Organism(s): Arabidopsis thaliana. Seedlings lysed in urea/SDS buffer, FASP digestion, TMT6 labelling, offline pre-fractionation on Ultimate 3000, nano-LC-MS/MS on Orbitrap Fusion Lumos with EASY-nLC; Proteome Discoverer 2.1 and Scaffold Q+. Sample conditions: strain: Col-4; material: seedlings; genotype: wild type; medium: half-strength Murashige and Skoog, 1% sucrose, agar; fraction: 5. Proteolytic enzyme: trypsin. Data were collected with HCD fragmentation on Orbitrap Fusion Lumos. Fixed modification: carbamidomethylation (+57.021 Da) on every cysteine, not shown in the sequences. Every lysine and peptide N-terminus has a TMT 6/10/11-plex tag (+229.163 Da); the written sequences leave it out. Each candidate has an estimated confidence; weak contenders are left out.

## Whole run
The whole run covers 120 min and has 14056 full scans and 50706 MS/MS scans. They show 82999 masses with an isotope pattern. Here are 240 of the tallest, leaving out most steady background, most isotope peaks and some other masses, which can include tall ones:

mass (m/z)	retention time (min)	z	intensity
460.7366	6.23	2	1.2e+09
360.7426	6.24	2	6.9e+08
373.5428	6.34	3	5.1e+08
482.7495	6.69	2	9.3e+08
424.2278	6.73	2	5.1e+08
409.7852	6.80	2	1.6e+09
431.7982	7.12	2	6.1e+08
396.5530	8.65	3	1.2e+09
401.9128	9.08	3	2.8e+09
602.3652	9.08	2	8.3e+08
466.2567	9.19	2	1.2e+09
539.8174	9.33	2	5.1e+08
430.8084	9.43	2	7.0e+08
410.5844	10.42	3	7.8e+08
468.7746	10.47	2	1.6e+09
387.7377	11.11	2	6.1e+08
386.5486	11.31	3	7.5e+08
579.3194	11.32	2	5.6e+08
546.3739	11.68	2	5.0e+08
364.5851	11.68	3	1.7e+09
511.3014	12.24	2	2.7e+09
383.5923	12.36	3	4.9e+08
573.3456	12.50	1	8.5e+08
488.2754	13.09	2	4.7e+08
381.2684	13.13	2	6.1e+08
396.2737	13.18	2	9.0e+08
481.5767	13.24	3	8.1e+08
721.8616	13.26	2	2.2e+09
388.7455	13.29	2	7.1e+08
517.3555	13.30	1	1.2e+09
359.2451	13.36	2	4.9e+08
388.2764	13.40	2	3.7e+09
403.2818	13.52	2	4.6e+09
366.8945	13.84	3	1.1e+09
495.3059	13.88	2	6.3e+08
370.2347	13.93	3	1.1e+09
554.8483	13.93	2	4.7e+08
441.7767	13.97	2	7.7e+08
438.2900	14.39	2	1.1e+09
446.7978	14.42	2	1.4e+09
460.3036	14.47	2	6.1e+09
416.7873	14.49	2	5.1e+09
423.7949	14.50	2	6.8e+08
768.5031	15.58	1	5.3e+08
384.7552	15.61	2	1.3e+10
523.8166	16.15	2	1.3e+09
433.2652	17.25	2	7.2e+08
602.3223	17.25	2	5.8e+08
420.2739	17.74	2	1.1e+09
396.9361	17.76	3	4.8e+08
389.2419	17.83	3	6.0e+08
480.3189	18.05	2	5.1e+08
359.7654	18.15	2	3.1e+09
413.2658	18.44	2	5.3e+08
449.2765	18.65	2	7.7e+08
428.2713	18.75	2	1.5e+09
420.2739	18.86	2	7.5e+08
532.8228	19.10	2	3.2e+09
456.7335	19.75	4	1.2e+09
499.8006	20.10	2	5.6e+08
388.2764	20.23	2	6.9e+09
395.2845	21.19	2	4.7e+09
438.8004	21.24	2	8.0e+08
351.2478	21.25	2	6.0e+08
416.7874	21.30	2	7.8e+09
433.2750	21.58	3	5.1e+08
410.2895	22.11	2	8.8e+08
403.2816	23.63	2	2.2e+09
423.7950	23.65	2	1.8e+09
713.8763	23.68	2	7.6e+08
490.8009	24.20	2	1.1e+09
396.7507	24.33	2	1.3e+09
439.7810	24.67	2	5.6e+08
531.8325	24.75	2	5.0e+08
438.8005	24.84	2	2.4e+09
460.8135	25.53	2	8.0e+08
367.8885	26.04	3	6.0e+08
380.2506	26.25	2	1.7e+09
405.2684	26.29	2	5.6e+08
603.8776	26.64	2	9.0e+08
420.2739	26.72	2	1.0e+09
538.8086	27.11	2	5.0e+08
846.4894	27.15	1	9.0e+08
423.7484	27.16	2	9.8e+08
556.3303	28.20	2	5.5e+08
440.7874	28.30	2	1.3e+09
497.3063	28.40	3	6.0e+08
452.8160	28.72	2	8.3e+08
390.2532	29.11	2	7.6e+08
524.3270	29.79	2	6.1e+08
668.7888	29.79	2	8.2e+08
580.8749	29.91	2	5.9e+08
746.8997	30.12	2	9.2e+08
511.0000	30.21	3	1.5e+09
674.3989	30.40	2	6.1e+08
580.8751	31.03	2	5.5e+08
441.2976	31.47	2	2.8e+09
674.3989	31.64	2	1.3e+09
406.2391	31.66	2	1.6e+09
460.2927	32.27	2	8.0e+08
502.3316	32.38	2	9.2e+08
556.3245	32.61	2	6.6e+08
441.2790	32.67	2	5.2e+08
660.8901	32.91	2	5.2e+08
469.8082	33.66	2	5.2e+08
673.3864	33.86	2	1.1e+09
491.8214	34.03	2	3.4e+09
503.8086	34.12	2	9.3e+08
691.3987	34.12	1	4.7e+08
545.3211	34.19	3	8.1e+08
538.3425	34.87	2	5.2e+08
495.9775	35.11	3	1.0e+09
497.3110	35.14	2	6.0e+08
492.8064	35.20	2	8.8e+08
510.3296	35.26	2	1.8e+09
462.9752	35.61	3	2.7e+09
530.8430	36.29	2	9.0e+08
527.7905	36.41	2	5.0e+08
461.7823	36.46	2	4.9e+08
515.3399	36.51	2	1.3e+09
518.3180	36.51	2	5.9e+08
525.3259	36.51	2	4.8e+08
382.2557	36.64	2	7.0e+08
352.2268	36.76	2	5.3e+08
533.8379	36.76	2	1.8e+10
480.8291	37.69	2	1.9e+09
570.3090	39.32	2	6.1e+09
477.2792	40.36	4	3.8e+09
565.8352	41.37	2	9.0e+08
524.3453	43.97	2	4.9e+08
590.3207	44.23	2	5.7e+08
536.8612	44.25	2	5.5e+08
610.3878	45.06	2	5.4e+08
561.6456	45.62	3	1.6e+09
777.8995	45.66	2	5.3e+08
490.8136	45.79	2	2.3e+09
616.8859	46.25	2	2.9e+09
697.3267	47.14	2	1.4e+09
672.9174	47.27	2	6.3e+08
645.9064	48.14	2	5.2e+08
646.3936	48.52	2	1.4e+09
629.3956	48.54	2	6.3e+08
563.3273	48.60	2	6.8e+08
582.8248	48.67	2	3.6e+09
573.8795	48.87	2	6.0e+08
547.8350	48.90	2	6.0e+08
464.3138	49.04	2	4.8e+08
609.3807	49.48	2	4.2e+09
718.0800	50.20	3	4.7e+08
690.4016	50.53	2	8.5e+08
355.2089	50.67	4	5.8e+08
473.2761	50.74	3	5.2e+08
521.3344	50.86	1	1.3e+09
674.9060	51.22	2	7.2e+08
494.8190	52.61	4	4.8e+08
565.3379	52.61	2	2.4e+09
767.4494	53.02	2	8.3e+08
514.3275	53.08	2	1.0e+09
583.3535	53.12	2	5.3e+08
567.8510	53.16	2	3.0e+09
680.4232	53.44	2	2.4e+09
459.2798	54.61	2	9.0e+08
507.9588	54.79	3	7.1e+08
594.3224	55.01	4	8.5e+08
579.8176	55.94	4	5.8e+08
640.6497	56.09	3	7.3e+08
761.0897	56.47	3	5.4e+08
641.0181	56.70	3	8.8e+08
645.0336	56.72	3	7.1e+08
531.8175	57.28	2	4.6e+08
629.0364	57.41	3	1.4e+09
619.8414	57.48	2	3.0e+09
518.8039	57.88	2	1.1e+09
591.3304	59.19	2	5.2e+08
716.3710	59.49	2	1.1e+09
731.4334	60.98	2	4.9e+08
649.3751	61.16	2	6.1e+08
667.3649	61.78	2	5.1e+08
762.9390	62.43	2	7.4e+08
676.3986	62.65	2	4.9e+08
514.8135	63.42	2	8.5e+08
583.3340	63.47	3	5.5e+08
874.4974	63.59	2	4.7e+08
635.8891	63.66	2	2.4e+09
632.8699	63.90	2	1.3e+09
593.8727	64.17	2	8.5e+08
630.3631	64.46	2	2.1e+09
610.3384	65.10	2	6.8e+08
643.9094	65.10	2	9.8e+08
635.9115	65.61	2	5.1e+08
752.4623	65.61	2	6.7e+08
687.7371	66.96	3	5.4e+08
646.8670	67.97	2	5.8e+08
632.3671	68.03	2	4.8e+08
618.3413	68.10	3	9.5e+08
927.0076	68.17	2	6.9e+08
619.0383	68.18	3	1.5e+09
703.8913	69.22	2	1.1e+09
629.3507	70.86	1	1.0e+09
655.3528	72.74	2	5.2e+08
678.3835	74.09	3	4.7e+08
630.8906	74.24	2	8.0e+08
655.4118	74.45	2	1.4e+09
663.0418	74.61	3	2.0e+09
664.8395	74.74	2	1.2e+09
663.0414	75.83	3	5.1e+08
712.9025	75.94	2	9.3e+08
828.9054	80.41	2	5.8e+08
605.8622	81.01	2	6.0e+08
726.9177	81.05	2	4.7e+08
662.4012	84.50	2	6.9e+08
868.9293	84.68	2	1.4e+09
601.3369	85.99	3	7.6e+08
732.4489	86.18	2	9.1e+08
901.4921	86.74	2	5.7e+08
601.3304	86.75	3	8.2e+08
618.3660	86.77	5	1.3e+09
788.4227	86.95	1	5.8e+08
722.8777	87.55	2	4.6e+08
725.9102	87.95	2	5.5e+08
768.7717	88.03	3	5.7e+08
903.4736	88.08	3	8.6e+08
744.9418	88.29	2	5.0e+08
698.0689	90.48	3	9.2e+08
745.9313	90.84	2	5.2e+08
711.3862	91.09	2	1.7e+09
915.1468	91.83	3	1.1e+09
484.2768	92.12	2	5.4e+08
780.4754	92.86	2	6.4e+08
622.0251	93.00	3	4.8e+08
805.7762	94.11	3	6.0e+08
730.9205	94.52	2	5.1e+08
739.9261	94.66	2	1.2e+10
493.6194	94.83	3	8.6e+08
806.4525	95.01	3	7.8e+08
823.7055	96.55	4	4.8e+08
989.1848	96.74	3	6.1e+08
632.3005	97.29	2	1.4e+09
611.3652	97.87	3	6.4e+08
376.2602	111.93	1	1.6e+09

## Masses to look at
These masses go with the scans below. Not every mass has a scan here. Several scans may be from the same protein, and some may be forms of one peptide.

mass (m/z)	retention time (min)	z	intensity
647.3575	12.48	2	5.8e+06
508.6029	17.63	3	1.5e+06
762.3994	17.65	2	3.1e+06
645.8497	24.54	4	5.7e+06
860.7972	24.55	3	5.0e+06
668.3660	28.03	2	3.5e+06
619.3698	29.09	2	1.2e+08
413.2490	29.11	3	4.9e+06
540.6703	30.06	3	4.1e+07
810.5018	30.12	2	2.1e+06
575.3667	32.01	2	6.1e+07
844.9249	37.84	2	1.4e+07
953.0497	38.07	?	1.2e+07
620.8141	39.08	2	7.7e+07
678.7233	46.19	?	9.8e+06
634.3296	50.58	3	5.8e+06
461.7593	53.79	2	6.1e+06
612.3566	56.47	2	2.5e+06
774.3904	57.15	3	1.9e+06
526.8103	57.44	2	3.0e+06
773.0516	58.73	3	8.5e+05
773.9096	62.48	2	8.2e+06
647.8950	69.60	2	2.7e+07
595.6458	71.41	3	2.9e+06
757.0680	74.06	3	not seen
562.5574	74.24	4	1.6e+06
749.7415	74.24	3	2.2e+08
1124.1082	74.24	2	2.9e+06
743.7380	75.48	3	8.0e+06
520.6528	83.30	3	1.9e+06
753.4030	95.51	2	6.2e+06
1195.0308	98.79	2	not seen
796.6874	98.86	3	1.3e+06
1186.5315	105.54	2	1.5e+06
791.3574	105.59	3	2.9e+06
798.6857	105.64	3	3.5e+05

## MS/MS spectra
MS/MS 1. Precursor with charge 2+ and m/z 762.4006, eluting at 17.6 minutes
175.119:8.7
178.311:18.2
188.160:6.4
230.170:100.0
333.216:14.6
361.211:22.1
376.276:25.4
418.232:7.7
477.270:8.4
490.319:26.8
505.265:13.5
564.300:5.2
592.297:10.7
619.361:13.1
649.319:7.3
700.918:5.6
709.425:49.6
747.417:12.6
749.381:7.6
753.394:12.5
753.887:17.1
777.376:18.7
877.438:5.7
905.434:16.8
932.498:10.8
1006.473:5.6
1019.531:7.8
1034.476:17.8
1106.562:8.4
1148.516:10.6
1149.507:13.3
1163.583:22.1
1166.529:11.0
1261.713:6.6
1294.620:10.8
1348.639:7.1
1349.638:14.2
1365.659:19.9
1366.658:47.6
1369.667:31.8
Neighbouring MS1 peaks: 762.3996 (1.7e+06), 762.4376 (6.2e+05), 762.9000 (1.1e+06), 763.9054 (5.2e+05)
Potential peptides: {"MGSSGQQENK": "99%"}
Protein: Cell division protein FtsZ homolog 1, chloroplastic (FTSZ1, Q42545)
What each peak is: 230.170 = cleaved tag, 333.216 = a1, 361.211 = b1, 376.276 = y1, 418.232 = b2, 477.270 = a3, 490.319 = y2, 505.265 = b3, 564.300 = a4, 592.297 = b4, 619.361 = y3, 649.319 = b5, 747.417 = y4, 749.381 = a6, 753.394 = p-H2O++, 753.887 = p-NH3++, 777.376 = b6, 877.438 = a7, 905.434 = b7, 932.498 = y6, 1019.531 = y7, 1034.476 = b8, 1106.562 = y8, 1148.516 = b9, 1163.583 = y9

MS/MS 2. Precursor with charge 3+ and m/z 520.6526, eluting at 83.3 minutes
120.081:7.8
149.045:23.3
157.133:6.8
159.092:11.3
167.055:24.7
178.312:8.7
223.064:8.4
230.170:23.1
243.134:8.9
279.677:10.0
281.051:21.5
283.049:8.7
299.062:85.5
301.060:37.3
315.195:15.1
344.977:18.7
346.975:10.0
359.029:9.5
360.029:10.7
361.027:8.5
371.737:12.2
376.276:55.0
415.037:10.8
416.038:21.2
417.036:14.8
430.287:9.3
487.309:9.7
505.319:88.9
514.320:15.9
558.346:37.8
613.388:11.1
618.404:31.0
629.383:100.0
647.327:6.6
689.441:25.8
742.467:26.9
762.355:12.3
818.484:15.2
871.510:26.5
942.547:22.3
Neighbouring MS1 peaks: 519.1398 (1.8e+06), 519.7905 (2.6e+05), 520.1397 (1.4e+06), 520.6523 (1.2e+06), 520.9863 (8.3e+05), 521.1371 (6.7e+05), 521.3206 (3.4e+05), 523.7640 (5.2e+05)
Potential peptides: {"SLQALEAIEK": "99%"}
Protein: Cell division protein FtsZ homolog 1, chloroplastic (FTSZ1, Q42545)
What each peak is: 230.170 = cleaved tag, 243.134 = int LE, 376.276 = y1, 430.287 = b2, 487.309 = y2-H2O, 505.319 = y2, 558.346 = b3, 618.404 = y3, 629.383 = b4, 689.441 = y4, 742.467 = b5, 818.484 = y5, 871.510 = b6, 942.547 = b7

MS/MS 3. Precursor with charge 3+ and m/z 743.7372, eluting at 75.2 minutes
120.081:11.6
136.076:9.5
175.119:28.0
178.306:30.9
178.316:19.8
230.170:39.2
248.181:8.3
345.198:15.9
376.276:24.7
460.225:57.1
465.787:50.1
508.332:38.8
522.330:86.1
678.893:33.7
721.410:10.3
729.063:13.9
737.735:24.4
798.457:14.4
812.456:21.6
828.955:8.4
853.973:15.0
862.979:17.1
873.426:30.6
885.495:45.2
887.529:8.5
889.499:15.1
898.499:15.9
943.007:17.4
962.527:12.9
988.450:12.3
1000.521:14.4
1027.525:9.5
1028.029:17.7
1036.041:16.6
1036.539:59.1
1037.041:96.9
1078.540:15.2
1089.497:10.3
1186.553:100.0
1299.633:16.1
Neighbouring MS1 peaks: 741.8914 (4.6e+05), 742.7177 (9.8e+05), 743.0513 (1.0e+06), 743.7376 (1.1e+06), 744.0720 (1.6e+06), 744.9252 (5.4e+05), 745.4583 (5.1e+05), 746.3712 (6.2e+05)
Potential peptides: {"DDLKLPTDD[-18.0106]GLTAQMR": "75%", "DDLKLPTDDGLT[-18.0106]AQMR": "10%"}
The peaks do not settle the modification site.
Protein: Eukaryotic translation initiation factor 5A-2 (ELF5A-2, Q93VP3)
What each peak is (first sequence): 175.119 = y1, 230.170 = cleaved tag, 345.198 = b1, 460.225 = b2, 465.787 = b4++, 522.330 = b5++, 678.893 = b8++, 737.735 = p-H2O+++, 812.456 = b11++, 828.955 = y13++, 853.973 = b12-H2O++, 862.979 = b12++, 873.426 = y8, 885.495 = y14++, 889.499 = b13-H2O++, 898.499 = b13++, 943.007 = y15++, 962.527 = b14++, 988.450 = y9, 1089.497 = y10, 1186.553 = y11, 1299.633 = y12

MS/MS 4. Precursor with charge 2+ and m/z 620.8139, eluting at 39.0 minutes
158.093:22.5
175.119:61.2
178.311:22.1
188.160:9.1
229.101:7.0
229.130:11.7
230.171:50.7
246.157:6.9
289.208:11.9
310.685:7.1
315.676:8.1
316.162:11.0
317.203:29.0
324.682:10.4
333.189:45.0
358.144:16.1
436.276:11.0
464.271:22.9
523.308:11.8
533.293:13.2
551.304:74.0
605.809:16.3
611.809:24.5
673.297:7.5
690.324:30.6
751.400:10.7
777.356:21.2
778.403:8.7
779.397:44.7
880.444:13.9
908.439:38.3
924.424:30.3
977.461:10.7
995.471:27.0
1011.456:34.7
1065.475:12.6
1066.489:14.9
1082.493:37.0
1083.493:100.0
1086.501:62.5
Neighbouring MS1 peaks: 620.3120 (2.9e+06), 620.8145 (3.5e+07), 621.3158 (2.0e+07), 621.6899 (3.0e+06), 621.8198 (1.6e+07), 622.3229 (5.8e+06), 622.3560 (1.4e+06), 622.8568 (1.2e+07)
Potential peptides: {"SFSPMESAR": "99%"}
Protein: Cell division protein FtsZ homolog 1, chloroplastic (FTSZ1, Q42545)
What each peak is: 158.093 = y1-NH3, 175.119 = y1, 229.101 = int PM, 229.130 = y2-NH3, 230.171 = cleaved tag, 246.157 = y2, 289.208 = a1, 316.162 = y3-NH3, 317.203 = b1, 333.189 = y3, 358.144 = int PME, 436.276 = a2, 464.271 = b2, 523.308 = a3, 533.293 = b3-H2O, 551.304 = b3, 611.809 = p-H2O++, 673.297 = y6-NH3, 690.324 = y6, 751.400 = a5, 777.356 = y7, 779.397 = b5, 880.444 = a6, 908.439 = b6, 924.424 = y8, 977.461 = b7-H2O, 995.471 = b7

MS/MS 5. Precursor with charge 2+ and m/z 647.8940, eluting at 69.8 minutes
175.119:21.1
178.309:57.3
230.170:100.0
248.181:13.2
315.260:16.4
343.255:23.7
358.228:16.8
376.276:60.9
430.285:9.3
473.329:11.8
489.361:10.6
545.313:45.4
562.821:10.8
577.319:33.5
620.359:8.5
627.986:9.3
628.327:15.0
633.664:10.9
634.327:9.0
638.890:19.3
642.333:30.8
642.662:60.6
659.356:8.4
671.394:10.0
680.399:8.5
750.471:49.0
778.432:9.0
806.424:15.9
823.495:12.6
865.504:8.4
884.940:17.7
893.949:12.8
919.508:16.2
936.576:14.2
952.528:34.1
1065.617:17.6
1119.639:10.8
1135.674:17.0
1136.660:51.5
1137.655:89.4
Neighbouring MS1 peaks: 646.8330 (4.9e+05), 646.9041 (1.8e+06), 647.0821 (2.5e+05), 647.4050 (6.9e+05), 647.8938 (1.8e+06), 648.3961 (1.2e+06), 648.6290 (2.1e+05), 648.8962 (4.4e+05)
Potential peptides: {"LSDGGFLK": "99%"}
Protein: Long chain acyl-CoA synthetase 4 (LACS4, Q9T0A0)
What each peak is: 230.170 = cleaved tag, 315.260 = a1, 343.255 = b1, 376.276 = y1, 430.285 = b2, 489.361 = y2, 545.313 = b3, 638.890 = p-H2O++, 659.356 = b5, 750.471 = y5, 778.432 = a6, 806.424 = b6, 865.504 = y6, 919.508 = b7, 952.528 = y7

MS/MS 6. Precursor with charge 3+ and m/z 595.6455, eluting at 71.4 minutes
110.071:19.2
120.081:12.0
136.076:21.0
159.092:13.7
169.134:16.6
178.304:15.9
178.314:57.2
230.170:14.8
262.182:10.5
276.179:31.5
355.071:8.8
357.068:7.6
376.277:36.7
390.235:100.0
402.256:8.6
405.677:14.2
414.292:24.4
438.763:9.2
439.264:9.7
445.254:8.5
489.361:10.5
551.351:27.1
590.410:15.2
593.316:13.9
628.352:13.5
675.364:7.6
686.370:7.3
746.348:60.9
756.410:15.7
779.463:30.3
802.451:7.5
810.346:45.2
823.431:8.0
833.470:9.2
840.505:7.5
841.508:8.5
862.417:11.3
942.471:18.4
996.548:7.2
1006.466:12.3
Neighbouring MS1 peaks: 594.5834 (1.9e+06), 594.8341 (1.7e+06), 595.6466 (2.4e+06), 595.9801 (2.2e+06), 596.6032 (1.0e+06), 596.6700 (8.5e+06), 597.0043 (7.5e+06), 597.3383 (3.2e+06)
Potential peptides: {"AIHLDPVPFDM[+15.9949]ER": "90%"}
Protein: Long chain acyl-CoA synthetase 4 (LACS4, Q9T0A0)
What each peak is: 110.071 = imm(H), 120.081 = imm(F), 230.170 = cleaved tag, 276.179 = b3++, 390.235 = b5++, 405.677 = y6++, 414.292 = b2, 438.763 = b6++, 439.264 = b6++ isotope, 551.351 = b3, 746.348 = y6-CH4SO, 779.463 = b5, 810.346 = y6, 942.471 = y8-CH4SO, 1006.466 = y8

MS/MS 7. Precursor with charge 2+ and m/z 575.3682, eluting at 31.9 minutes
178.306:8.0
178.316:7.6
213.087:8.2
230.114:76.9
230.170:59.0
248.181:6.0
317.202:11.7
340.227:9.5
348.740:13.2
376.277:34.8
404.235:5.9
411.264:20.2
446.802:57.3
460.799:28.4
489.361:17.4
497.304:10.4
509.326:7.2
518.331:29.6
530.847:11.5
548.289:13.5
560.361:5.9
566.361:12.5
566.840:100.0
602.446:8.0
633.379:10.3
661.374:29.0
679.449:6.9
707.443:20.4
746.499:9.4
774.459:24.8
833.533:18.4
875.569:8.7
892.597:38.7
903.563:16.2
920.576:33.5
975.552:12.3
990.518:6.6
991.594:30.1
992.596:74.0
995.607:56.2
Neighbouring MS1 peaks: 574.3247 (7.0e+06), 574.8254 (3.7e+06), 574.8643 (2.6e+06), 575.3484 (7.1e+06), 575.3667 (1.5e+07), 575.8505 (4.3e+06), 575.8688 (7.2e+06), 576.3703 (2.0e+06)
Potential peptides: {"SSGSIIK": "45%", "SSGSLIK": "45%"}
Mass alone cannot separate the I and L versions.
Protein: WD-40 repeat-containing protein MSI4 (MSI4, O22607) (or a close relative)
What each peak is (first sequence): 230.170 = cleaved tag, 317.202 = b1, 376.277 = y1, 404.235 = b2, 489.361 = y2, 548.289 = b4, 566.361 = p-H2O++, 602.446 = y3, 633.379 = a5, 661.374 = b5, 746.499 = y5, 774.459 = b6, 833.533 = y6

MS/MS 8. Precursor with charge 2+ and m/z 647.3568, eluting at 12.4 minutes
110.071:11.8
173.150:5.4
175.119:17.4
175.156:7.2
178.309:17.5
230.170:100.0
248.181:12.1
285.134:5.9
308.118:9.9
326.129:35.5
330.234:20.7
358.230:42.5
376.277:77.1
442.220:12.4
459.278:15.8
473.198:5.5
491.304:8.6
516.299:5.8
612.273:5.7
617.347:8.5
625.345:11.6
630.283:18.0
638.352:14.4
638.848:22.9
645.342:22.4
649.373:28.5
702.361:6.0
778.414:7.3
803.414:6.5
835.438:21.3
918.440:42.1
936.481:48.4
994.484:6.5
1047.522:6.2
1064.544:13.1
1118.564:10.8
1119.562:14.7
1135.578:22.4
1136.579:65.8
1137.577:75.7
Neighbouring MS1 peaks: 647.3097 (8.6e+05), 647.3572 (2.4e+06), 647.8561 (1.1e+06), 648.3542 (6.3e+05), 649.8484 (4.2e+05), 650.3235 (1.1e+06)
Potential peptides: {"QTGEGTDK": "99%"}
Protein: WD-40 repeat-containing protein MSI4 (MSI4, O22607)
What each peak is: 230.170 = cleaved tag, 330.234 = a1, 358.230 = b1, 376.277 = y1, 459.278 = b2, 491.304 = y2, 516.299 = b3, 617.347 = a4, 638.352 = p-H2O++, 638.848 = p-NH3++, 645.342 = b4, 649.373 = y4, 702.361 = b5, 778.414 = y5, 803.414 = b6, 835.438 = y6, 918.440 = b7, 936.481 = y7

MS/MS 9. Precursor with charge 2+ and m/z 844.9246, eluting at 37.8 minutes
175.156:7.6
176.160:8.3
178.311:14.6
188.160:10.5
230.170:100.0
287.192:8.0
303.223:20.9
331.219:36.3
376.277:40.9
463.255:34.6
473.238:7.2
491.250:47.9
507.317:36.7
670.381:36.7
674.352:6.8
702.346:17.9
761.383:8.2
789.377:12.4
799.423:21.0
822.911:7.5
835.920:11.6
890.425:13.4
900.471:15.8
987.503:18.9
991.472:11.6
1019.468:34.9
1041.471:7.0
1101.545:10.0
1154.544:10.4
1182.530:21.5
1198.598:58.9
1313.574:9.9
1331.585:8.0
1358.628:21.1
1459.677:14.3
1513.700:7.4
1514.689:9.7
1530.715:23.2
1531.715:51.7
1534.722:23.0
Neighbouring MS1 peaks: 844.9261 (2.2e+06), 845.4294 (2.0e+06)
Potential peptides: {"TCPNSTEYMK": "99%"}
Protein: Long chain acyl-CoA synthetase 4 (LACS4, Q9T0A0)
What each peak is: 230.170 = cleaved tag, 303.223 = a1, 331.219 = b1, 376.277 = y1, 463.255 = a2, 473.238 = b2-H2O, 491.250 = b2, 507.317 = y2, 670.381 = y3, 674.352 = a4, 702.346 = b4, 761.383 = a5, 789.377 = b5, 799.423 = y4, 835.920 = p-H2O++, 890.425 = b6, 900.471 = y5, 987.503 = y6, 991.472 = a7, 1019.468 = b7, 1101.545 = y7, 1154.544 = a8, 1182.530 = b8, 1198.598 = y8, 1313.574 = b9, 1358.628 = y9

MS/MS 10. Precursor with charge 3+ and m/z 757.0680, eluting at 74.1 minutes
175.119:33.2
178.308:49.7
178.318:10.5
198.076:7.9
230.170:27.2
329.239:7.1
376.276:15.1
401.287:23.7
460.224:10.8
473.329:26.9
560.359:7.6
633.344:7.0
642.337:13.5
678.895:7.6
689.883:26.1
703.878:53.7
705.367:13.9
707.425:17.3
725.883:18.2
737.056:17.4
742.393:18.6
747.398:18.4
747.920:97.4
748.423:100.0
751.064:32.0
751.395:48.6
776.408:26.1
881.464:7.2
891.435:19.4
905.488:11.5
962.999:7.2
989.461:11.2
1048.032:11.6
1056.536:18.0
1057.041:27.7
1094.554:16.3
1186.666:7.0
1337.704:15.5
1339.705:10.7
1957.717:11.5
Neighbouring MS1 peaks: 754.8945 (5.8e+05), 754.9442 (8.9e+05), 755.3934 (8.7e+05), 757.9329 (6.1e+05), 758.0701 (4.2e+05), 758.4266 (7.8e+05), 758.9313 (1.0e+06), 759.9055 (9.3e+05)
Potential peptides: {"DDLKLPTDDGLTAQMR and a sodium ion in place of a proton (+21.982 Da), position not fixed by the fragments": "40%"}
Protein: Eukaryotic translation initiation factor 5A-2 (ELF5A-2, Q93VP3), if the peptide is right
What each peak is: 175.119 = y1, 230.170 = cleaved tag, 460.224 = b2, 642.337 = y15+++, 689.883 = b8++, 747.398 = b9++, 751.064 = p-H2O+++, 751.395 = p-NH3+++, 776.408 = y7, 891.435 = y8, 905.488 = y14++, 962.999 = y15++, 1048.032 = b15++

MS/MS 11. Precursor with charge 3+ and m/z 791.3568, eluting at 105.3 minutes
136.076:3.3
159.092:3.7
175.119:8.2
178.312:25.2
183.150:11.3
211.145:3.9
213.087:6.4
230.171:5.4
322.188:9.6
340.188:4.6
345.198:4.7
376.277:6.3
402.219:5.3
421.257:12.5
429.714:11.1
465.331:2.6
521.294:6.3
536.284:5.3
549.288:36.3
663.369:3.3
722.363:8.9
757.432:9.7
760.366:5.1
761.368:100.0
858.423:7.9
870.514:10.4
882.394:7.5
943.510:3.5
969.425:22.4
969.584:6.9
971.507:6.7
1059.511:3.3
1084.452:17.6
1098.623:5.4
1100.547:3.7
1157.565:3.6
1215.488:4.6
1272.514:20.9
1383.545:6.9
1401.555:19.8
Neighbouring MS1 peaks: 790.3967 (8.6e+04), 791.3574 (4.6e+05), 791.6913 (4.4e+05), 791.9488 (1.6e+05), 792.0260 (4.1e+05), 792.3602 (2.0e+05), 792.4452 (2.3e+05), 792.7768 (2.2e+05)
Potential peptides: {"DGFPDPIEGMDSCWDVFR": "99%"}
Protein: Long chain acyl-CoA synthetase 4 (LACS4, Q9T0A0)
What each peak is: 159.092 = imm(W), 175.119 = y1, 183.150 = int PI-CO, 211.145 = int PI, 213.087 = int PD, 230.171 = cleaved tag, 322.188 = y2, 340.188 = int PIE, 345.198 = b1, 402.219 = b2, 421.257 = y3, 521.294 = a3, 536.284 = y4, 549.288 = b3, 722.363 = y5, 761.368 = b5, 858.423 = b6, 882.394 = y6, 943.510 = a7, 969.425 = y7, 971.507 = b7, 1084.452 = y8, 1100.547 = b8, 1157.565 = b9, 1215.488 = y9, 1272.514 = y10, 1383.545 = y11-H2O, 1401.555 = y11

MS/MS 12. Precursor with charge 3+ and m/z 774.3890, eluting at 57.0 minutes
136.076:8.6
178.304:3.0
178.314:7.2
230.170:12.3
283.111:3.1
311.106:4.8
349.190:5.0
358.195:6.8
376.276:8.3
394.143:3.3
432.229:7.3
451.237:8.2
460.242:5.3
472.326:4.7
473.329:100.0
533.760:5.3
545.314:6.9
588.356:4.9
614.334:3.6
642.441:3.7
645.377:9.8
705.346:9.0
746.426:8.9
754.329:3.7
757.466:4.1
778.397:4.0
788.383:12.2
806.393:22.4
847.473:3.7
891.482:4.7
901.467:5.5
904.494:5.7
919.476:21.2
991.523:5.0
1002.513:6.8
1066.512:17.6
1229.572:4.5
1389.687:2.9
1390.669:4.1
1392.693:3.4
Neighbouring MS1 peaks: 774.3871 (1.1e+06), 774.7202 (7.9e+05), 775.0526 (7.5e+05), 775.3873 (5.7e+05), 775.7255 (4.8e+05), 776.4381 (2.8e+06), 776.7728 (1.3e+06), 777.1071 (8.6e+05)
Potential peptides: {"SDICTIM[+15.9949]YTSGTTGDPK": "99%"}
Protein: Long chain acyl-CoA synthetase 4 (LACS4, Q9T0A0) (or a close relative)
What each peak is: 136.076 = imm(Y), 230.170 = cleaved tag, 283.111 = int M[+15.9949]Y-CO, 311.106 = int M[+15.9949]Y, 376.276 = y1, 432.229 = b2, 473.329 = y2, 545.314 = b3, 588.356 = y3, 645.377 = y4, 705.346 = b4, 746.426 = y5, 778.397 = a5, 788.383 = b5-H2O, 806.393 = b5, 847.473 = y6, 891.482 = a6, 901.467 = b6-H2O, 904.494 = y7, 919.476 = b6, 991.523 = y8, 1002.513 = b7-CH4SO, 1066.512 = b7, 1229.572 = b8

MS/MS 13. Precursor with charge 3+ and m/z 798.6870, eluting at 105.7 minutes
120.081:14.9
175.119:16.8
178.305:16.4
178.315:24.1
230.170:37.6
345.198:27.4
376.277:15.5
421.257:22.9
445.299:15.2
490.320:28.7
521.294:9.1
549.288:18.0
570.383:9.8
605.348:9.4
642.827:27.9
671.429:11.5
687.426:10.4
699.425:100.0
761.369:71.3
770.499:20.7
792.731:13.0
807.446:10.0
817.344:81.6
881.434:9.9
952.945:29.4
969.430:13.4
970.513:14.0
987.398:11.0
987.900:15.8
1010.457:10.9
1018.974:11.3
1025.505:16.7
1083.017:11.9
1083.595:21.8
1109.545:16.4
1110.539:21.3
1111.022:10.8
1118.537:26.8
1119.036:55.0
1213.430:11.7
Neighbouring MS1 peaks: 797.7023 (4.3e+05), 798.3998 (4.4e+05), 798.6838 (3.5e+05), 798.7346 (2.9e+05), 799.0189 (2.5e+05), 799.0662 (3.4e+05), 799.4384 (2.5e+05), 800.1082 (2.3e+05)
Potential peptides: {"DGFPDPIEGMDSCWDVFR and a sodium ion in place of a proton (+21.982 Da), position not fixed by the fragments": "40%"}
Protein: Long chain acyl-CoA synthetase 4 (LACS4, Q9T0A0), if the peptide is right
What each peak is: 120.081 = imm(F), 175.119 = y1, 230.170 = cleaved tag, 345.198 = b1, 421.257 = y3, 521.294 = a3, 549.288 = b3, 761.369 = b5, 817.344 = y13++, 969.430 = y7

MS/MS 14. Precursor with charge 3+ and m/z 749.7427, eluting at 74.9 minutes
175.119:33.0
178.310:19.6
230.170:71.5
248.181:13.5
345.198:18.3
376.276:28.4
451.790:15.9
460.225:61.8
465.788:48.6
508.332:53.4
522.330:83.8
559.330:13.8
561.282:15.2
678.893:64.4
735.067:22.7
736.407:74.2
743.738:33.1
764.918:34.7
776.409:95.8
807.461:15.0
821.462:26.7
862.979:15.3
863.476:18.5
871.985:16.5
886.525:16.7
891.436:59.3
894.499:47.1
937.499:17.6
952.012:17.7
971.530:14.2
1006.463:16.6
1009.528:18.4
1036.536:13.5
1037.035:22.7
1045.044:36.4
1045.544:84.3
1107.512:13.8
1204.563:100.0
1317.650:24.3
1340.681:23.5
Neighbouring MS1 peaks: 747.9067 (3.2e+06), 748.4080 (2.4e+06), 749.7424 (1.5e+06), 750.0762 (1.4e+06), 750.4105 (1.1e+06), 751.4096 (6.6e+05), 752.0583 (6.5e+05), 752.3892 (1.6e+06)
Potential peptides: {"DDLKLPTDDGLTAQMR": "99%"}
Protein: Eukaryotic translation initiation factor 5A-2 (ELF5A-2, Q93VP3)
What each peak is: 175.119 = y1, 230.170 = cleaved tag, 345.198 = b1, 460.225 = b2, 465.788 = b4++, 522.330 = b5++, 678.893 = b8++, 736.407 = b9++, 743.738 = p-H2O+++, 764.918 = b10++, 776.409 = y7, 821.462 = b11++, 862.979 = b12-H2O++, 863.476 = b12-NH3++, 871.985 = b12++, 891.436 = y8, 894.499 = y14++, 952.012 = y15++, 971.530 = b14++, 1006.463 = y9, 1107.512 = y10, 1204.563 = y11, 1317.650 = y12

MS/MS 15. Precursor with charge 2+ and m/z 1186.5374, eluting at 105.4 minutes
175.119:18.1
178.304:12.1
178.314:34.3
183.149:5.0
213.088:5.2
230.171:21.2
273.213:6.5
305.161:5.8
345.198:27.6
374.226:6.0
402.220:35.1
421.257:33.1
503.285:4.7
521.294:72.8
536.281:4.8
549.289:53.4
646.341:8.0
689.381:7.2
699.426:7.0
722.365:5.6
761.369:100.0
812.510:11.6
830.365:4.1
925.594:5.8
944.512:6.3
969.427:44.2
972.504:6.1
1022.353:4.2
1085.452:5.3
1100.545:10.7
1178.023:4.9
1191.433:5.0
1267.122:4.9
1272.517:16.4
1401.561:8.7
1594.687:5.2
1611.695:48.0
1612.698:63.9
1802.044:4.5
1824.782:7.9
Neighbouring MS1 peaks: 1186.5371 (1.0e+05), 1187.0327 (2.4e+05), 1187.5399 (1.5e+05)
The same neutral mass as scan 11, in a different charge state and at about the same time. The peaks in common include scan 11's b8, y1, y3, y4, y5, y7, y10 and y11.
Potential peptides: {"DGFPDPIEGMDSCWDVFR": "99%"}
Protein: Long chain acyl-CoA synthetase 4 (LACS4, Q9T0A0)
What each peak is: 175.119 = y1, 213.088 = int PD, 230.171 = cleaved tag, 305.161 = y2-NH3, 345.198 = b1, 374.226 = a2, 402.220 = b2, 421.257 = y3, 521.294 = a3, 536.281 = y4, 549.289 = b3, 646.341 = b4, 722.365 = y5, 761.369 = b5, 969.427 = y7, 1100.545 = b8, 1178.023 = p-NH3++, 1272.517 = y10, 1401.561 = y11, 1611.695 = y13, 1612.698 = y13 isotope

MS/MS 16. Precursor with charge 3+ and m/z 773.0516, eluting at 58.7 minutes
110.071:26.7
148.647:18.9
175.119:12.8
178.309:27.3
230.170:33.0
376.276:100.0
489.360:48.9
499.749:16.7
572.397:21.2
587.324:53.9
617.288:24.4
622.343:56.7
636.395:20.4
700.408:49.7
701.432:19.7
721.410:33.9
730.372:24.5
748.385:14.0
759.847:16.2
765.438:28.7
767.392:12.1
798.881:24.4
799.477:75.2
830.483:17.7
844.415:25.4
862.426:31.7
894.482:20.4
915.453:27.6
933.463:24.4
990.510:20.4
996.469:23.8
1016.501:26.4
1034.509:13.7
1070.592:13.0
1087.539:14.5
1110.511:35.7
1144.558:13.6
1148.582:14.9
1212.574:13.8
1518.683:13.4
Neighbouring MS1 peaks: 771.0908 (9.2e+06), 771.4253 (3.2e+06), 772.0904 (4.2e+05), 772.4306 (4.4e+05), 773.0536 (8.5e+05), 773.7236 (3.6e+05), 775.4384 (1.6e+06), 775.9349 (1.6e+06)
Potential peptides: {"LEDIVPSSHNCDVPHVNR": "90%"}
Protein: Eukaryotic translation initiation factor 5A-2 (ELF5A-2, Q93VP3) (or a close relative)
What each peak is: 110.071 = imm(H), 175.119 = y1, 230.170 = cleaved tag, 587.324 = b3, 622.343 = y5, 700.408 = b4, 721.410 = y6, 759.847 = y13++, 798.881 = b12++, 799.477 = b5, 996.469 = y8, 1070.592 = b8, 1110.511 = y9, 1518.683 = y13

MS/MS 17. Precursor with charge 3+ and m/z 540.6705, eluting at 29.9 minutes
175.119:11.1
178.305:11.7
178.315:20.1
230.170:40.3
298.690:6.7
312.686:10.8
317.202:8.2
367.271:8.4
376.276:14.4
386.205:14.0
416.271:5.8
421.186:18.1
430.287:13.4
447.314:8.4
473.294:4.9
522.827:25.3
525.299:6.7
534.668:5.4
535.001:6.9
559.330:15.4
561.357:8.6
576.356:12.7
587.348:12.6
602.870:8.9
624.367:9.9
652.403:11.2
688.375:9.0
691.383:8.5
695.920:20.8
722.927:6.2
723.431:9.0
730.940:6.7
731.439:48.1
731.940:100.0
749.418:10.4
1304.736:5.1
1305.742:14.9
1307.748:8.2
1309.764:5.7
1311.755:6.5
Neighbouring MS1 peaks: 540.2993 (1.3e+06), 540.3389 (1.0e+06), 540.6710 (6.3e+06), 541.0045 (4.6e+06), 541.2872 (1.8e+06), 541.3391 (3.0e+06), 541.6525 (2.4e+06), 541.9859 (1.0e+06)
Potential peptides: {"SVGVKDEAK": "99%"}
Protein: Long chain acyl-CoA synthetase 4 (LACS4, Q9T0A0)
What each peak is: 230.170 = cleaved tag, 317.202 = b1, 376.276 = y1, 416.271 = b2, 430.287 = y2-NH3, 447.314 = y2, 473.294 = b3, 522.827 = b6++, 534.668 = p-H2O+++, 535.001 = p-H2O+++ isotope, 559.330 = y3-NH3, 576.356 = y3, 587.348 = b7++, 602.870 = y7++, 652.403 = y8++, 691.383 = y4

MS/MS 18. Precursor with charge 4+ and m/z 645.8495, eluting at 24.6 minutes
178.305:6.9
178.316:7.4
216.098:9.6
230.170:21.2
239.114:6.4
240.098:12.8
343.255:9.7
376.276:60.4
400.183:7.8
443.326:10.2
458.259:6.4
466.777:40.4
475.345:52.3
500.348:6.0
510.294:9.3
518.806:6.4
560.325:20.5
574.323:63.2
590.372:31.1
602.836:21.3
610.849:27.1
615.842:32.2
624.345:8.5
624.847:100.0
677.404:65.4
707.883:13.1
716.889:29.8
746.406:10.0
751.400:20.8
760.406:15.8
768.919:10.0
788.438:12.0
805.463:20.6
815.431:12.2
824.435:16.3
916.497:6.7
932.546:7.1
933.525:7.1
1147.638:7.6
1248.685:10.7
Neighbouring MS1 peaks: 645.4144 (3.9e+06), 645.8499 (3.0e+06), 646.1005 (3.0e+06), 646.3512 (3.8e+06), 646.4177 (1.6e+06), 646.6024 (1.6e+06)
Potential peptides: {"TKEDSQTPSSQQQSDVK": "99%"}
Protein: WD-40 repeat-containing protein MSI4 (MSI4, O22607)
What each peak is: 216.098 = int SQ, 230.170 = cleaved tag, 376.276 = y1, 400.183 = int PSSQ, 458.259 = b4-NH3++, 466.777 = b4++, 475.345 = y2, 510.294 = b5++, 574.323 = b6++, 590.372 = y3, 615.842 = b7-H2O++, 624.847 = b7++, 677.404 = y4, 707.883 = b9-H2O++, 716.889 = b9++, 751.400 = b10-H2O++, 760.406 = b10++, 788.438 = y5-NH3, 805.463 = y5, 815.431 = b11-H2O++, 824.435 = b11++, 916.497 = y6-NH3, 932.546 = b4, 933.525 = y6, 1147.638 = b6, 1248.685 = b7

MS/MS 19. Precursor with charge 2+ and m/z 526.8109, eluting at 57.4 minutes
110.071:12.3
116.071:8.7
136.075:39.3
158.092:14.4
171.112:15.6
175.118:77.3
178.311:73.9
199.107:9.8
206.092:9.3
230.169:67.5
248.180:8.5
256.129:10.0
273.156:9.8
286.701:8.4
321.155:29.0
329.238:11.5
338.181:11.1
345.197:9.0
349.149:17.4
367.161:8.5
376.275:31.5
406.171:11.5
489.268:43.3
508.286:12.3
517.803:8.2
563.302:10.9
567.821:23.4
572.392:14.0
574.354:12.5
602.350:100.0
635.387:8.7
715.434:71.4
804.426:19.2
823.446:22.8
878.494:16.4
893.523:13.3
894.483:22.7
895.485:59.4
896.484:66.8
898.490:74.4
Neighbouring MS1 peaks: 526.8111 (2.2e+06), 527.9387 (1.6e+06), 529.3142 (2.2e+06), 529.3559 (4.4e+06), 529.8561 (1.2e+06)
Potential peptides: {"GMAILYR": "99%"}
Protein: Beta-fructofuranosidase, insoluble isoenzyme CWINV6 (CWINV6, Q8W4S6)
What each peak is: 136.075 = imm(Y), 158.092 = y1-NH3, 175.118 = y1, 230.169 = cleaved tag, 321.155 = y2-NH3, 338.181 = y2, 489.268 = b3, 517.803 = p-H2O++, 574.354 = a4, 602.350 = b4, 635.387 = y5, 715.434 = b5, 878.494 = b6

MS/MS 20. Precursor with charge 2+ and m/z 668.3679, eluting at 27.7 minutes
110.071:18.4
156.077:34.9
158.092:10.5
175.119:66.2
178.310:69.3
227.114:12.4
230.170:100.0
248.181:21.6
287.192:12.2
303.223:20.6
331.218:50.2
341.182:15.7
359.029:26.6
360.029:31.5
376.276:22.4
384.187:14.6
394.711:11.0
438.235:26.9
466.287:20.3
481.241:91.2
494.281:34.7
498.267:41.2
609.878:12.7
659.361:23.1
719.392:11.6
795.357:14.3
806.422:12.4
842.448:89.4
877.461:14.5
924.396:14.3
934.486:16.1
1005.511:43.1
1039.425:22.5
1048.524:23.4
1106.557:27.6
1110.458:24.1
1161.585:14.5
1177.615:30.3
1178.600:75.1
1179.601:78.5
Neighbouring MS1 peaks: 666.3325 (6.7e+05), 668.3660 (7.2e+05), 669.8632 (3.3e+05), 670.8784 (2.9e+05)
Potential peptides: {"TYPQSAGNIR": "99%"}
Protein: Eukaryotic translation initiation factor 5A-2 (ELF5A-2, Q93VP3)
What each peak is: 158.092 = y1-NH3, 175.119 = y1, 230.170 = cleaved tag, 303.223 = a1, 331.218 = b1, 384.187 = int PQSA, 466.287 = a2, 494.281 = b2, 659.361 = p-H2O++, 719.392 = b4, 806.422 = b5, 842.448 = y8, 877.461 = b6, 934.486 = b7, 1005.511 = y9, 1048.524 = b8
Likely co-fragmented peptide: FCEEEDAAH, charge 2, m/z 668.79; its peaks: 156.077 = y1, 227.114 = y2, 795.357 = b4, 924.396 = b5, 1039.425 = b6, 1110.458 = b7

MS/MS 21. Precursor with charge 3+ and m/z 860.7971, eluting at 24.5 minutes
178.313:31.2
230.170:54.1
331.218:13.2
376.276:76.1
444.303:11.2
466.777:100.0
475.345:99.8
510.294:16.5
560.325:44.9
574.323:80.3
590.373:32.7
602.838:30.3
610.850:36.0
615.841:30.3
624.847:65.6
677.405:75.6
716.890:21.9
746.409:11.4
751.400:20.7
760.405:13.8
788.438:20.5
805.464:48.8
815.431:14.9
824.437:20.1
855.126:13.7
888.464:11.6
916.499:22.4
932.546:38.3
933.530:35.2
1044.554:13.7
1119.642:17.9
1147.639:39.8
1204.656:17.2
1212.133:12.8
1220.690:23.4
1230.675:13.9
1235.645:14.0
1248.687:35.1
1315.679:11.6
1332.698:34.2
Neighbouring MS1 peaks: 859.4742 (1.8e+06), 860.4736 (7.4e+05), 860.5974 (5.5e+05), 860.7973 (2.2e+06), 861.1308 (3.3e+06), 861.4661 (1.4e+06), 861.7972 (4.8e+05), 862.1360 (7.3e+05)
Same neutral mass as scan 18, in a different charge state and at about the same time. Recurring here: scan 18's b10++, b11++, y1, y2, y3, y4, y5 and y6.
Potential peptides: {"TKEDSQTPSSQQQSDVK": "99%"}
Protein: WD-40 repeat-containing protein MSI4 (MSI4, O22607)
What each peak is: 230.170 = cleaved tag, 331.218 = b1, 376.276 = y1, 466.777 = b4++, 475.345 = y2, 510.294 = b5++, 574.323 = b6++, 590.373 = y3, 615.841 = b7-H2O++, 624.847 = b7++, 677.405 = y4, 716.890 = b9++, 751.400 = b10-H2O++, 760.405 = b10++, 788.438 = y5-NH3, 805.464 = y5, 815.431 = b11-H2O++, 824.437 = b11++, 855.126 = p-NH3+++, 888.464 = b12++, 916.499 = y6-NH3, 932.546 = b4, 933.530 = y6, 1044.554 = y7-NH3, 1119.642 = a6, 1147.639 = b6, 1220.690 = a7, 1230.675 = b7-H2O, 1235.645 = y9, 1248.687 = b7, 1315.679 = y10-NH3, 1332.698 = y10

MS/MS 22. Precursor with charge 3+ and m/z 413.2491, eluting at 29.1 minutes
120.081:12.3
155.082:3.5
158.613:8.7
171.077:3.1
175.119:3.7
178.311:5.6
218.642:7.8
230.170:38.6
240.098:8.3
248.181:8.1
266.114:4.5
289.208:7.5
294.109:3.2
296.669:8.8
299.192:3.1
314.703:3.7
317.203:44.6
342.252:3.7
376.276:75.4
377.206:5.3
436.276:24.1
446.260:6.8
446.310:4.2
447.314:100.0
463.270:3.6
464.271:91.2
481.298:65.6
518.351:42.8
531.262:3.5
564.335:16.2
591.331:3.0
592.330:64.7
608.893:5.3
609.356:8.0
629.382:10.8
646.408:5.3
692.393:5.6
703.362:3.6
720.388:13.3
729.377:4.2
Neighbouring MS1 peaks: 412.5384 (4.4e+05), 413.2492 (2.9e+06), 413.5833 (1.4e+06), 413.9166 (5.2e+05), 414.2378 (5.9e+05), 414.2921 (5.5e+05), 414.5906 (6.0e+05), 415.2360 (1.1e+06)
Potential peptides: {"SFQQAAK": "99%"}
Protein: Sec-independent protein translocase protein TATA, chloroplastic (TATA, Q9LKU2)
What each peak is: 120.081 = imm(F), 230.170 = cleaved tag, 289.208 = a1, 317.203 = b1, 376.276 = y1, 436.276 = a2, 446.260 = b2-H2O, 447.314 = y2, 464.271 = b2, 518.351 = y3, 564.335 = a3, 592.330 = b3, 629.382 = y4-NH3, 646.408 = y4, 692.393 = a4, 703.362 = b4-NH3, 720.388 = b4

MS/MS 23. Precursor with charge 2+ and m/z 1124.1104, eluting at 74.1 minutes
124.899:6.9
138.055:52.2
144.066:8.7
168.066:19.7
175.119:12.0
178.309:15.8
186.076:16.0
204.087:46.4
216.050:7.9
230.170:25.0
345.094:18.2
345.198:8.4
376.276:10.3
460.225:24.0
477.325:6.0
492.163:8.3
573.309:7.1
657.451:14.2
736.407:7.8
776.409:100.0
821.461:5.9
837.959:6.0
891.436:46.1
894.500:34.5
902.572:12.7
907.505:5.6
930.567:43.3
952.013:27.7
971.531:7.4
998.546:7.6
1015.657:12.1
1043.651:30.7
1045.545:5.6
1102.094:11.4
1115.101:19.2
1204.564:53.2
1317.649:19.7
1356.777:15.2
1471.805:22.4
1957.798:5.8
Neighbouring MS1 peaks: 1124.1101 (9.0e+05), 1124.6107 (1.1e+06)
The same neutral mass as scan 14, in a different charge state. The peaks in common include that scan's b14++, y1, y7, y8, y11, y12, y14++ and y15++.
Potential peptides: {"DDLKLPTDDGLTAQMR": "99%"}
Protein: Eukaryotic translation initiation factor 5A-2 (ELF5A-2, Q93VP3)
What each peak is: 175.119 = y1, 230.170 = cleaved tag, 345.198 = b1, 460.225 = b2, 573.309 = b3, 736.407 = b9++, 776.409 = y7, 821.461 = b11++, 837.959 = y13++, 891.436 = y8, 894.500 = y14++, 902.572 = a4, 907.505 = b13++, 930.567 = b4, 952.013 = y15++, 971.531 = b14++, 1015.657 = a5, 1043.651 = b5, 1115.101 = p-H2O++, 1204.564 = y11, 1317.649 = y12, 1356.777 = b8, 1471.805 = b9

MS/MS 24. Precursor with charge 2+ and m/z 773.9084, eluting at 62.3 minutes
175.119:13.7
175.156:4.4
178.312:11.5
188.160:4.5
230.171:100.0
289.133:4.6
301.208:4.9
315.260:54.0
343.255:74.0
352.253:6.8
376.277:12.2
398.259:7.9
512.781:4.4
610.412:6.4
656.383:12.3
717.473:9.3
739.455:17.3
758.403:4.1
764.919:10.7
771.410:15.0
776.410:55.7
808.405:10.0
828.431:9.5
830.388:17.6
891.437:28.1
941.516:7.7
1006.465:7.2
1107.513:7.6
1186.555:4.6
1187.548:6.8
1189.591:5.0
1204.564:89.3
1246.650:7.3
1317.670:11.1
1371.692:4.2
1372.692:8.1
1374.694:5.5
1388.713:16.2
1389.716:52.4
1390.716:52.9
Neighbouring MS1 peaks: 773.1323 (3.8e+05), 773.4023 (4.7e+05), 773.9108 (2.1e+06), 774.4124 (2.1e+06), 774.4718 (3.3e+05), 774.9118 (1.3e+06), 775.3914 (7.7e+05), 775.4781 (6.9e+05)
Against scan 23, this peptide measures about 700.40 Da lighter. Recurring here: that scan's y1, y7, y8 and y11. Shifted by that mass: that scan's b5 to 343.255 (b1 here), b8 to 656.383 (b4 here), b9 to 771.410 (b5 here).
Potential peptides: {"LPTDDGLTAQMR": "99%"}
Protein: Eukaryotic translation initiation factor 5A-2 (ELF5A-2, Q93VP3)
What each peak is: 175.119 = y1, 230.171 = cleaved tag, 289.133 = y2-NH3, 315.260 = a1, 343.255 = b1, 656.383 = b4, 758.403 = y7-H2O, 771.410 = b5, 776.410 = y7, 828.431 = b6, 891.437 = y8, 941.516 = b7, 1006.465 = y9, 1107.513 = y10, 1186.555 = y11-H2O, 1187.548 = y11-NH3, 1204.564 = y11, 1372.692 = b11

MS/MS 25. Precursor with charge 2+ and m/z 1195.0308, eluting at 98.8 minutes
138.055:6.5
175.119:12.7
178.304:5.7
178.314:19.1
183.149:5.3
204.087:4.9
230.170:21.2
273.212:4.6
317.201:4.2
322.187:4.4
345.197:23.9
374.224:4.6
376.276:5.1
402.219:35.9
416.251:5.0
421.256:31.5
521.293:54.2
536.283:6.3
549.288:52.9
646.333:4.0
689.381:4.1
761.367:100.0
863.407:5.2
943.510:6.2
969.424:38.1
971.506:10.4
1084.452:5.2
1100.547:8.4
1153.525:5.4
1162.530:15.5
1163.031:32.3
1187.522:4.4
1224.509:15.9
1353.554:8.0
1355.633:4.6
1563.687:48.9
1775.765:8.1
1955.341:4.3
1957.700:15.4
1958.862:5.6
Potential peptides: {"DGFPDPIEGM[+15.9949]DSCWDVFR as its M+1 isotope": "99%"}
Protein: Long chain acyl-CoA synthetase 4 (LACS4, Q9T0A0)
What each peak is: 175.119 = y1, 230.170 = cleaved tag, 317.201 = a1, 322.187 = y2, 345.197 = b1, 374.224 = a2, 402.219 = b2, 421.256 = y3, 521.293 = a3, 536.283 = y4, 549.288 = b3, 761.367 = b5, 943.510 = a7, 969.424 = y7, 971.506 = b7, 1084.452 = y8, 1100.547 = b8, 1162.530 = p-CH4SO++, 1163.031 = p-CH4SO++ isotope, 1224.509 = y10-CH4SO, 1353.554 = y11-CH4SO, 1355.633 = b11-CH4SO, 1563.687 = y13-CH4SO, 1775.765 = y15-CH4SO

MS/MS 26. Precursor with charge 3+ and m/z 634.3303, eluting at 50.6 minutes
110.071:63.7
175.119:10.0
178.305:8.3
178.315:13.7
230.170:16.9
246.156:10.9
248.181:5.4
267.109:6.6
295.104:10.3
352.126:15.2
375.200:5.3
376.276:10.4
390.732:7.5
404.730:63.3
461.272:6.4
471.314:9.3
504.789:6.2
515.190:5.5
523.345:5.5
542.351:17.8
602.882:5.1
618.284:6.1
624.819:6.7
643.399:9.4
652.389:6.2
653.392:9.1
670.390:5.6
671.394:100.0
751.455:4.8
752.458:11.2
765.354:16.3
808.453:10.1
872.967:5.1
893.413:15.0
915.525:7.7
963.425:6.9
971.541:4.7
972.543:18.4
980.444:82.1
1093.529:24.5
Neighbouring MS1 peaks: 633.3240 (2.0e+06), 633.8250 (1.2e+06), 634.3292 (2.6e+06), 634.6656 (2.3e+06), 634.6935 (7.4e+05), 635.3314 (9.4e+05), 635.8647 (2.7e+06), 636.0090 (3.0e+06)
Potential peptides: {"VAAAEHISQFNEEAR": "99%"}
Protein: WD-40 repeat-containing protein MSI4 (MSI4, O22607)
What each peak is: 110.071 = imm(H), 175.119 = y1, 230.170 = cleaved tag, 246.156 = y2, 267.109 = int EH, 375.200 = y3, 404.730 = b6++, 461.272 = b7++, 471.314 = b3, 504.789 = b8++, 542.351 = b4, 618.284 = y5, 643.399 = a5, 671.394 = b5, 765.354 = y6, 808.453 = b6, 893.413 = y7, 963.425 = y8-NH3, 980.444 = y8, 1093.529 = y9

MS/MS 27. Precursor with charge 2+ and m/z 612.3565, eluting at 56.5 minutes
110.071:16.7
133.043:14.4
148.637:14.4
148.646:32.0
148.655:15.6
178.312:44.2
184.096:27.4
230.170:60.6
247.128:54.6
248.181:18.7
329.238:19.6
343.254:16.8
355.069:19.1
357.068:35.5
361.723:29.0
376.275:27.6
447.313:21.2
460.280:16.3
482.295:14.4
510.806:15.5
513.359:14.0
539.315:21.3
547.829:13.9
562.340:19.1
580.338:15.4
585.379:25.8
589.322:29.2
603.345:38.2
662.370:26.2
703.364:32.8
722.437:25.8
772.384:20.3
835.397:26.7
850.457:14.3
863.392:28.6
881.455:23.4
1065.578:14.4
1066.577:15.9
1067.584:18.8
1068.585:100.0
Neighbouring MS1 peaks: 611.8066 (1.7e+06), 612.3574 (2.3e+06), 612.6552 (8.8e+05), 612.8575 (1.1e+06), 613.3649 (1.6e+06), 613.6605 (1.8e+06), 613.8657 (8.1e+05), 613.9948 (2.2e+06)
Potential peptides: {"LGFDEGK": "65%"}
Protein: Eukaryotic translation initiation factor 5A-2 (ELF5A-2, Q93VP3), if the peptide is right
What each peak is: 230.170 = cleaved tag, 343.254 = b1, 376.275 = y1, 562.340 = y3, 603.345 = p-H2O++, 662.370 = b4, 881.455 = y6

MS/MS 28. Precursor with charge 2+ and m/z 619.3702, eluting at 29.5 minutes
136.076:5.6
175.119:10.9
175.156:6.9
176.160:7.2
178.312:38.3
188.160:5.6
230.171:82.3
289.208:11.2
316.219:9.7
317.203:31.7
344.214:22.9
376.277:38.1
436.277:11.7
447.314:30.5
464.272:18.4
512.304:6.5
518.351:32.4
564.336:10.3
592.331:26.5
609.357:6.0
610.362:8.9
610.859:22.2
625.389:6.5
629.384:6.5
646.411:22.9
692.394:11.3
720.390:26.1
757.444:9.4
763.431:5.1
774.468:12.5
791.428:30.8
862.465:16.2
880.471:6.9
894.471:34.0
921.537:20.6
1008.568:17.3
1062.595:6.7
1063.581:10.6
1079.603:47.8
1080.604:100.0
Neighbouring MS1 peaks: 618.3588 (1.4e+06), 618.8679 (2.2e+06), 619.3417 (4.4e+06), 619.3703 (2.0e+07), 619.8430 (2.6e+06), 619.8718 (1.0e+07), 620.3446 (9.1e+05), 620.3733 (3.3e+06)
Same neutral mass as scan 22, in a different charge state and at about the same time. The peaks in common include that scan's b1, b2, b3, b4, y1, y2, y3 and y4.
Potential peptides: {"SFQQAAK": "99%"}
Protein: Sec-independent protein translocase protein TATA, chloroplastic (TATA, Q9LKU2)
What each peak is: 230.171 = cleaved tag, 289.208 = a1, 317.203 = b1, 376.277 = y1, 436.277 = a2, 447.314 = y2, 464.272 = b2, 518.351 = y3, 564.336 = a3, 592.331 = b3, 610.362 = p-H2O++, 610.859 = p-NH3++, 629.384 = y4-NH3, 646.411 = y4, 692.394 = a4, 720.390 = b4, 757.444 = y5-NH3, 763.431 = a5, 774.468 = y5, 791.428 = b5, 862.465 = b6, 921.537 = y6

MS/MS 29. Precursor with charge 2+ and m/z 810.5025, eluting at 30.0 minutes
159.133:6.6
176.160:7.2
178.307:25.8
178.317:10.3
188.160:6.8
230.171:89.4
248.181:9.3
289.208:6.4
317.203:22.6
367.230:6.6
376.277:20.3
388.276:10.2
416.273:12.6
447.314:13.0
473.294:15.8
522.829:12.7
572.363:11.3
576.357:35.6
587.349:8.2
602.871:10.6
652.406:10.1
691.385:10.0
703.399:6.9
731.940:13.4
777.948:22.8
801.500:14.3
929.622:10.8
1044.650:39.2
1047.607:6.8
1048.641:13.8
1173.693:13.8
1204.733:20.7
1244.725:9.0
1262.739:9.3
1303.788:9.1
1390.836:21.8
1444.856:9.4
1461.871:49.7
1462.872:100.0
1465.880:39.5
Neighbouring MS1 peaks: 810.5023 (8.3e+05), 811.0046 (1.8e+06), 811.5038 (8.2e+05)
Same neutral mass as scan 17, at another charge and at about the same time. Recurring here: scan 17's b6++, b7++, y1, y2, y3, y4, y7++ and y8++.
Potential peptides: {"SVGVKDEAK": "99%"}
Protein: Long chain acyl-CoA synthetase 4 (LACS4, Q9T0A0)
What each peak is: 230.171 = cleaved tag, 289.208 = a1, 317.203 = b1, 376.277 = y1, 388.276 = a2, 416.273 = b2, 447.314 = y2, 473.294 = b3, 522.829 = b6++, 572.363 = b4, 576.357 = y3, 587.349 = b7++, 602.871 = y7++, 652.406 = y8++, 691.385 = y4, 801.500 = p-H2O++, 929.622 = b5, 1044.650 = b6, 1048.641 = y5, 1173.693 = b7, 1204.733 = y7, 1244.725 = b8

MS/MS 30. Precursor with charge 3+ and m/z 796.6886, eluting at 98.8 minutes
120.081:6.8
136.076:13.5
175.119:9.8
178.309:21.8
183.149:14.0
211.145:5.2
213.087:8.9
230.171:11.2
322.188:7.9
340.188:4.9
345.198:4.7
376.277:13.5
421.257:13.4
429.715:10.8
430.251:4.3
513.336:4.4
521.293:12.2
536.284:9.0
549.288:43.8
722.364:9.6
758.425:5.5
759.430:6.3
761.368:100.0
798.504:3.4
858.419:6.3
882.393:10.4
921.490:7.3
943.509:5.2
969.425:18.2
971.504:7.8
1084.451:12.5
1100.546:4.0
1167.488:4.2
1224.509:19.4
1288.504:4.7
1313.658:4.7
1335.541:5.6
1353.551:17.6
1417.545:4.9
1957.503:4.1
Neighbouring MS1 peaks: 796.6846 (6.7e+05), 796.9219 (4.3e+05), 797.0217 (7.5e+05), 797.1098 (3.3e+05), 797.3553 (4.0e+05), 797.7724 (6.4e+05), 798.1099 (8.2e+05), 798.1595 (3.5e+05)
Compared with scan 15, the neutral mass is about 15.98 Da heavier. Shared peaks include scan 15's b3, b5, b8, y1, y3, y4, y5 and y7. Shifted by that mass: scan 15's y10 to 1288.504, y11 to 1417.545.
Potential peptides: {"DGFPDPIEGM[+15.9949]DSCWDVFR": "99%"}
Protein: Long chain acyl-CoA synthetase 4 (LACS4, Q9T0A0)
What each peak is: 120.081 = imm(F), 175.119 = y1, 183.149 = int PI-CO, 211.145 = int PI, 213.087 = int PD, 230.171 = cleaved tag, 322.188 = y2, 340.188 = int PIE, 345.198 = b1, 421.257 = y3, 521.293 = a3, 536.284 = y4, 549.288 = b3, 722.364 = y5, 761.368 = b5, 858.419 = b6, 882.393 = y6, 943.509 = a7, 969.425 = y7, 971.504 = b7, 1084.451 = y8, 1100.546 = b8, 1167.488 = y9-CH4SO, 1224.509 = y10-CH4SO, 1288.504 = y10, 1353.551 = y11-CH4SO, 1417.545 = y11

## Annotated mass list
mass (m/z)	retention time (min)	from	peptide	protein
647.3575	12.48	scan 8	QTGEGTDK	MSI4
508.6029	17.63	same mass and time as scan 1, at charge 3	MGSSGQQENK	FTSZ1
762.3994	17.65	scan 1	MGSSGQQENK	FTSZ1
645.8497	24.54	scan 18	TKEDSQTPSSQQQSDVK	MSI4
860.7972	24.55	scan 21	TKEDSQTPSSQQQSDVK	MSI4
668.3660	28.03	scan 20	TYPQSAGNIR	ELF5A-2
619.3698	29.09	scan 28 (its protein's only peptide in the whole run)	SFQQAAK	TATA (rests on one peptide)
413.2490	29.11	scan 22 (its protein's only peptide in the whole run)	SFQQAAK	TATA (rests on one peptide)
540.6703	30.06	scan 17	SVGVKDEAK	LACS4
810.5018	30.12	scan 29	SVGVKDEAK	LACS4
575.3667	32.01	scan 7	SSGSIIK (I or L uncertain)	MSI4 (or a close relative)
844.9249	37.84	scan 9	TCPNSTEYMK	LACS4
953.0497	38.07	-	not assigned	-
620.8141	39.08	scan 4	SFSPMESAR	FTSZ1
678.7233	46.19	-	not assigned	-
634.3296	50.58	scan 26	VAAAEHISQFNEEAR	MSI4
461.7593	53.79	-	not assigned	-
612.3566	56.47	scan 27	LGFDEGK (uncertain)	ELF5A-2, if the peptide is right
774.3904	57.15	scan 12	SDICTIM[+15.9949]YTSGTTGDPK	LACS4 (or a close relative)
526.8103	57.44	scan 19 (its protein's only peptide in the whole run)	GMAILYR	CWINV6 (rests on one peptide)
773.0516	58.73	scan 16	LEDIVPSSHNCDVPHVNR	ELF5A-2 (or a close relative)
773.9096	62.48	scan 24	LPTDDGLTAQMR	ELF5A-2
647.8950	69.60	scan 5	LSDGGFLK	LACS4
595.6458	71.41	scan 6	AIHLDPVPFDM[+15.9949]ER	LACS4
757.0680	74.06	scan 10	DDLKLPTDDGLTAQMR and a sodium ion in place of a proton (+21.982 Da), position not fixed by the fragments (only a guess)	ELF5A-2, if the peptide is right
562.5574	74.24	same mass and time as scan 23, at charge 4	DDLKLPTDDGLTAQMR	ELF5A-2
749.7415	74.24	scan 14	DDLKLPTDDGLTAQMR	ELF5A-2
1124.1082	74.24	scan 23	DDLKLPTDDGLTAQMR	ELF5A-2
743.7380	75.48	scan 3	DDLKLPTDD[-18.0106]GLTAQMR (site uncertain)	ELF5A-2
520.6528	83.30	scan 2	SLQALEAIEK	FTSZ1
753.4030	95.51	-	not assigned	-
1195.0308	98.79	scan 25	DGFPDPIEGM[+15.9949]DSCWDVFR as its M+1 isotope	LACS4
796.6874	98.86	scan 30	DGFPDPIEGM[+15.9949]DSCWDVFR	LACS4
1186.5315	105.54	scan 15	DGFPDPIEGMDSCWDVFR	LACS4
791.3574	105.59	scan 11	DGFPDPIEGMDSCWDVFR	LACS4
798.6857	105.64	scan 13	DGFPDPIEGMDSCWDVFR + a sodium ion in place of a proton (+21.982 Da) (site open) (only a guess)	LACS4, if the peptide is right

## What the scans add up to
- Scans 1, 2 and 4: 3 peptides of Cell division protein FtsZ homolog 1, chloroplastic (FTSZ1, Q42545). These scans cover residues 67-75, 206-215 and 398-407 of its 433 residues.
- Scans 3, 14, 16, 20, 23 and 24: 4 peptides of Eukaryotic translation initiation factor 5A-2 (ELF5A-2, Q93VP3). These scans cover residues 18-27, 70-87 and 112-127 of its 159 residues. 1 of the peptides could also come from a close relative. Scans 10 and 27 may belong here too.
- Scans 5, 6, 9, 11, 12, 15, 17, 25, 29 and 30: 6 peptides of Long chain acyl-CoA synthetase 4 (LACS4, Q9T0A0). These scans cover residues 35-52, 98-106, 168-177, 223-239, 337-344 and 617-629 of its 666 residues. 1 of the peptides could also come from a close relative. Scan 13 may belong here too.
- Scans 7, 8, 18, 21 and 26: 4 peptides of WD-40 repeat-containing protein MSI4 (MSI4, O22607). These scans cover residues 34-50, 137-151 and 262-276 of its 507 residues. 1 of the peptides could also come from a close relative.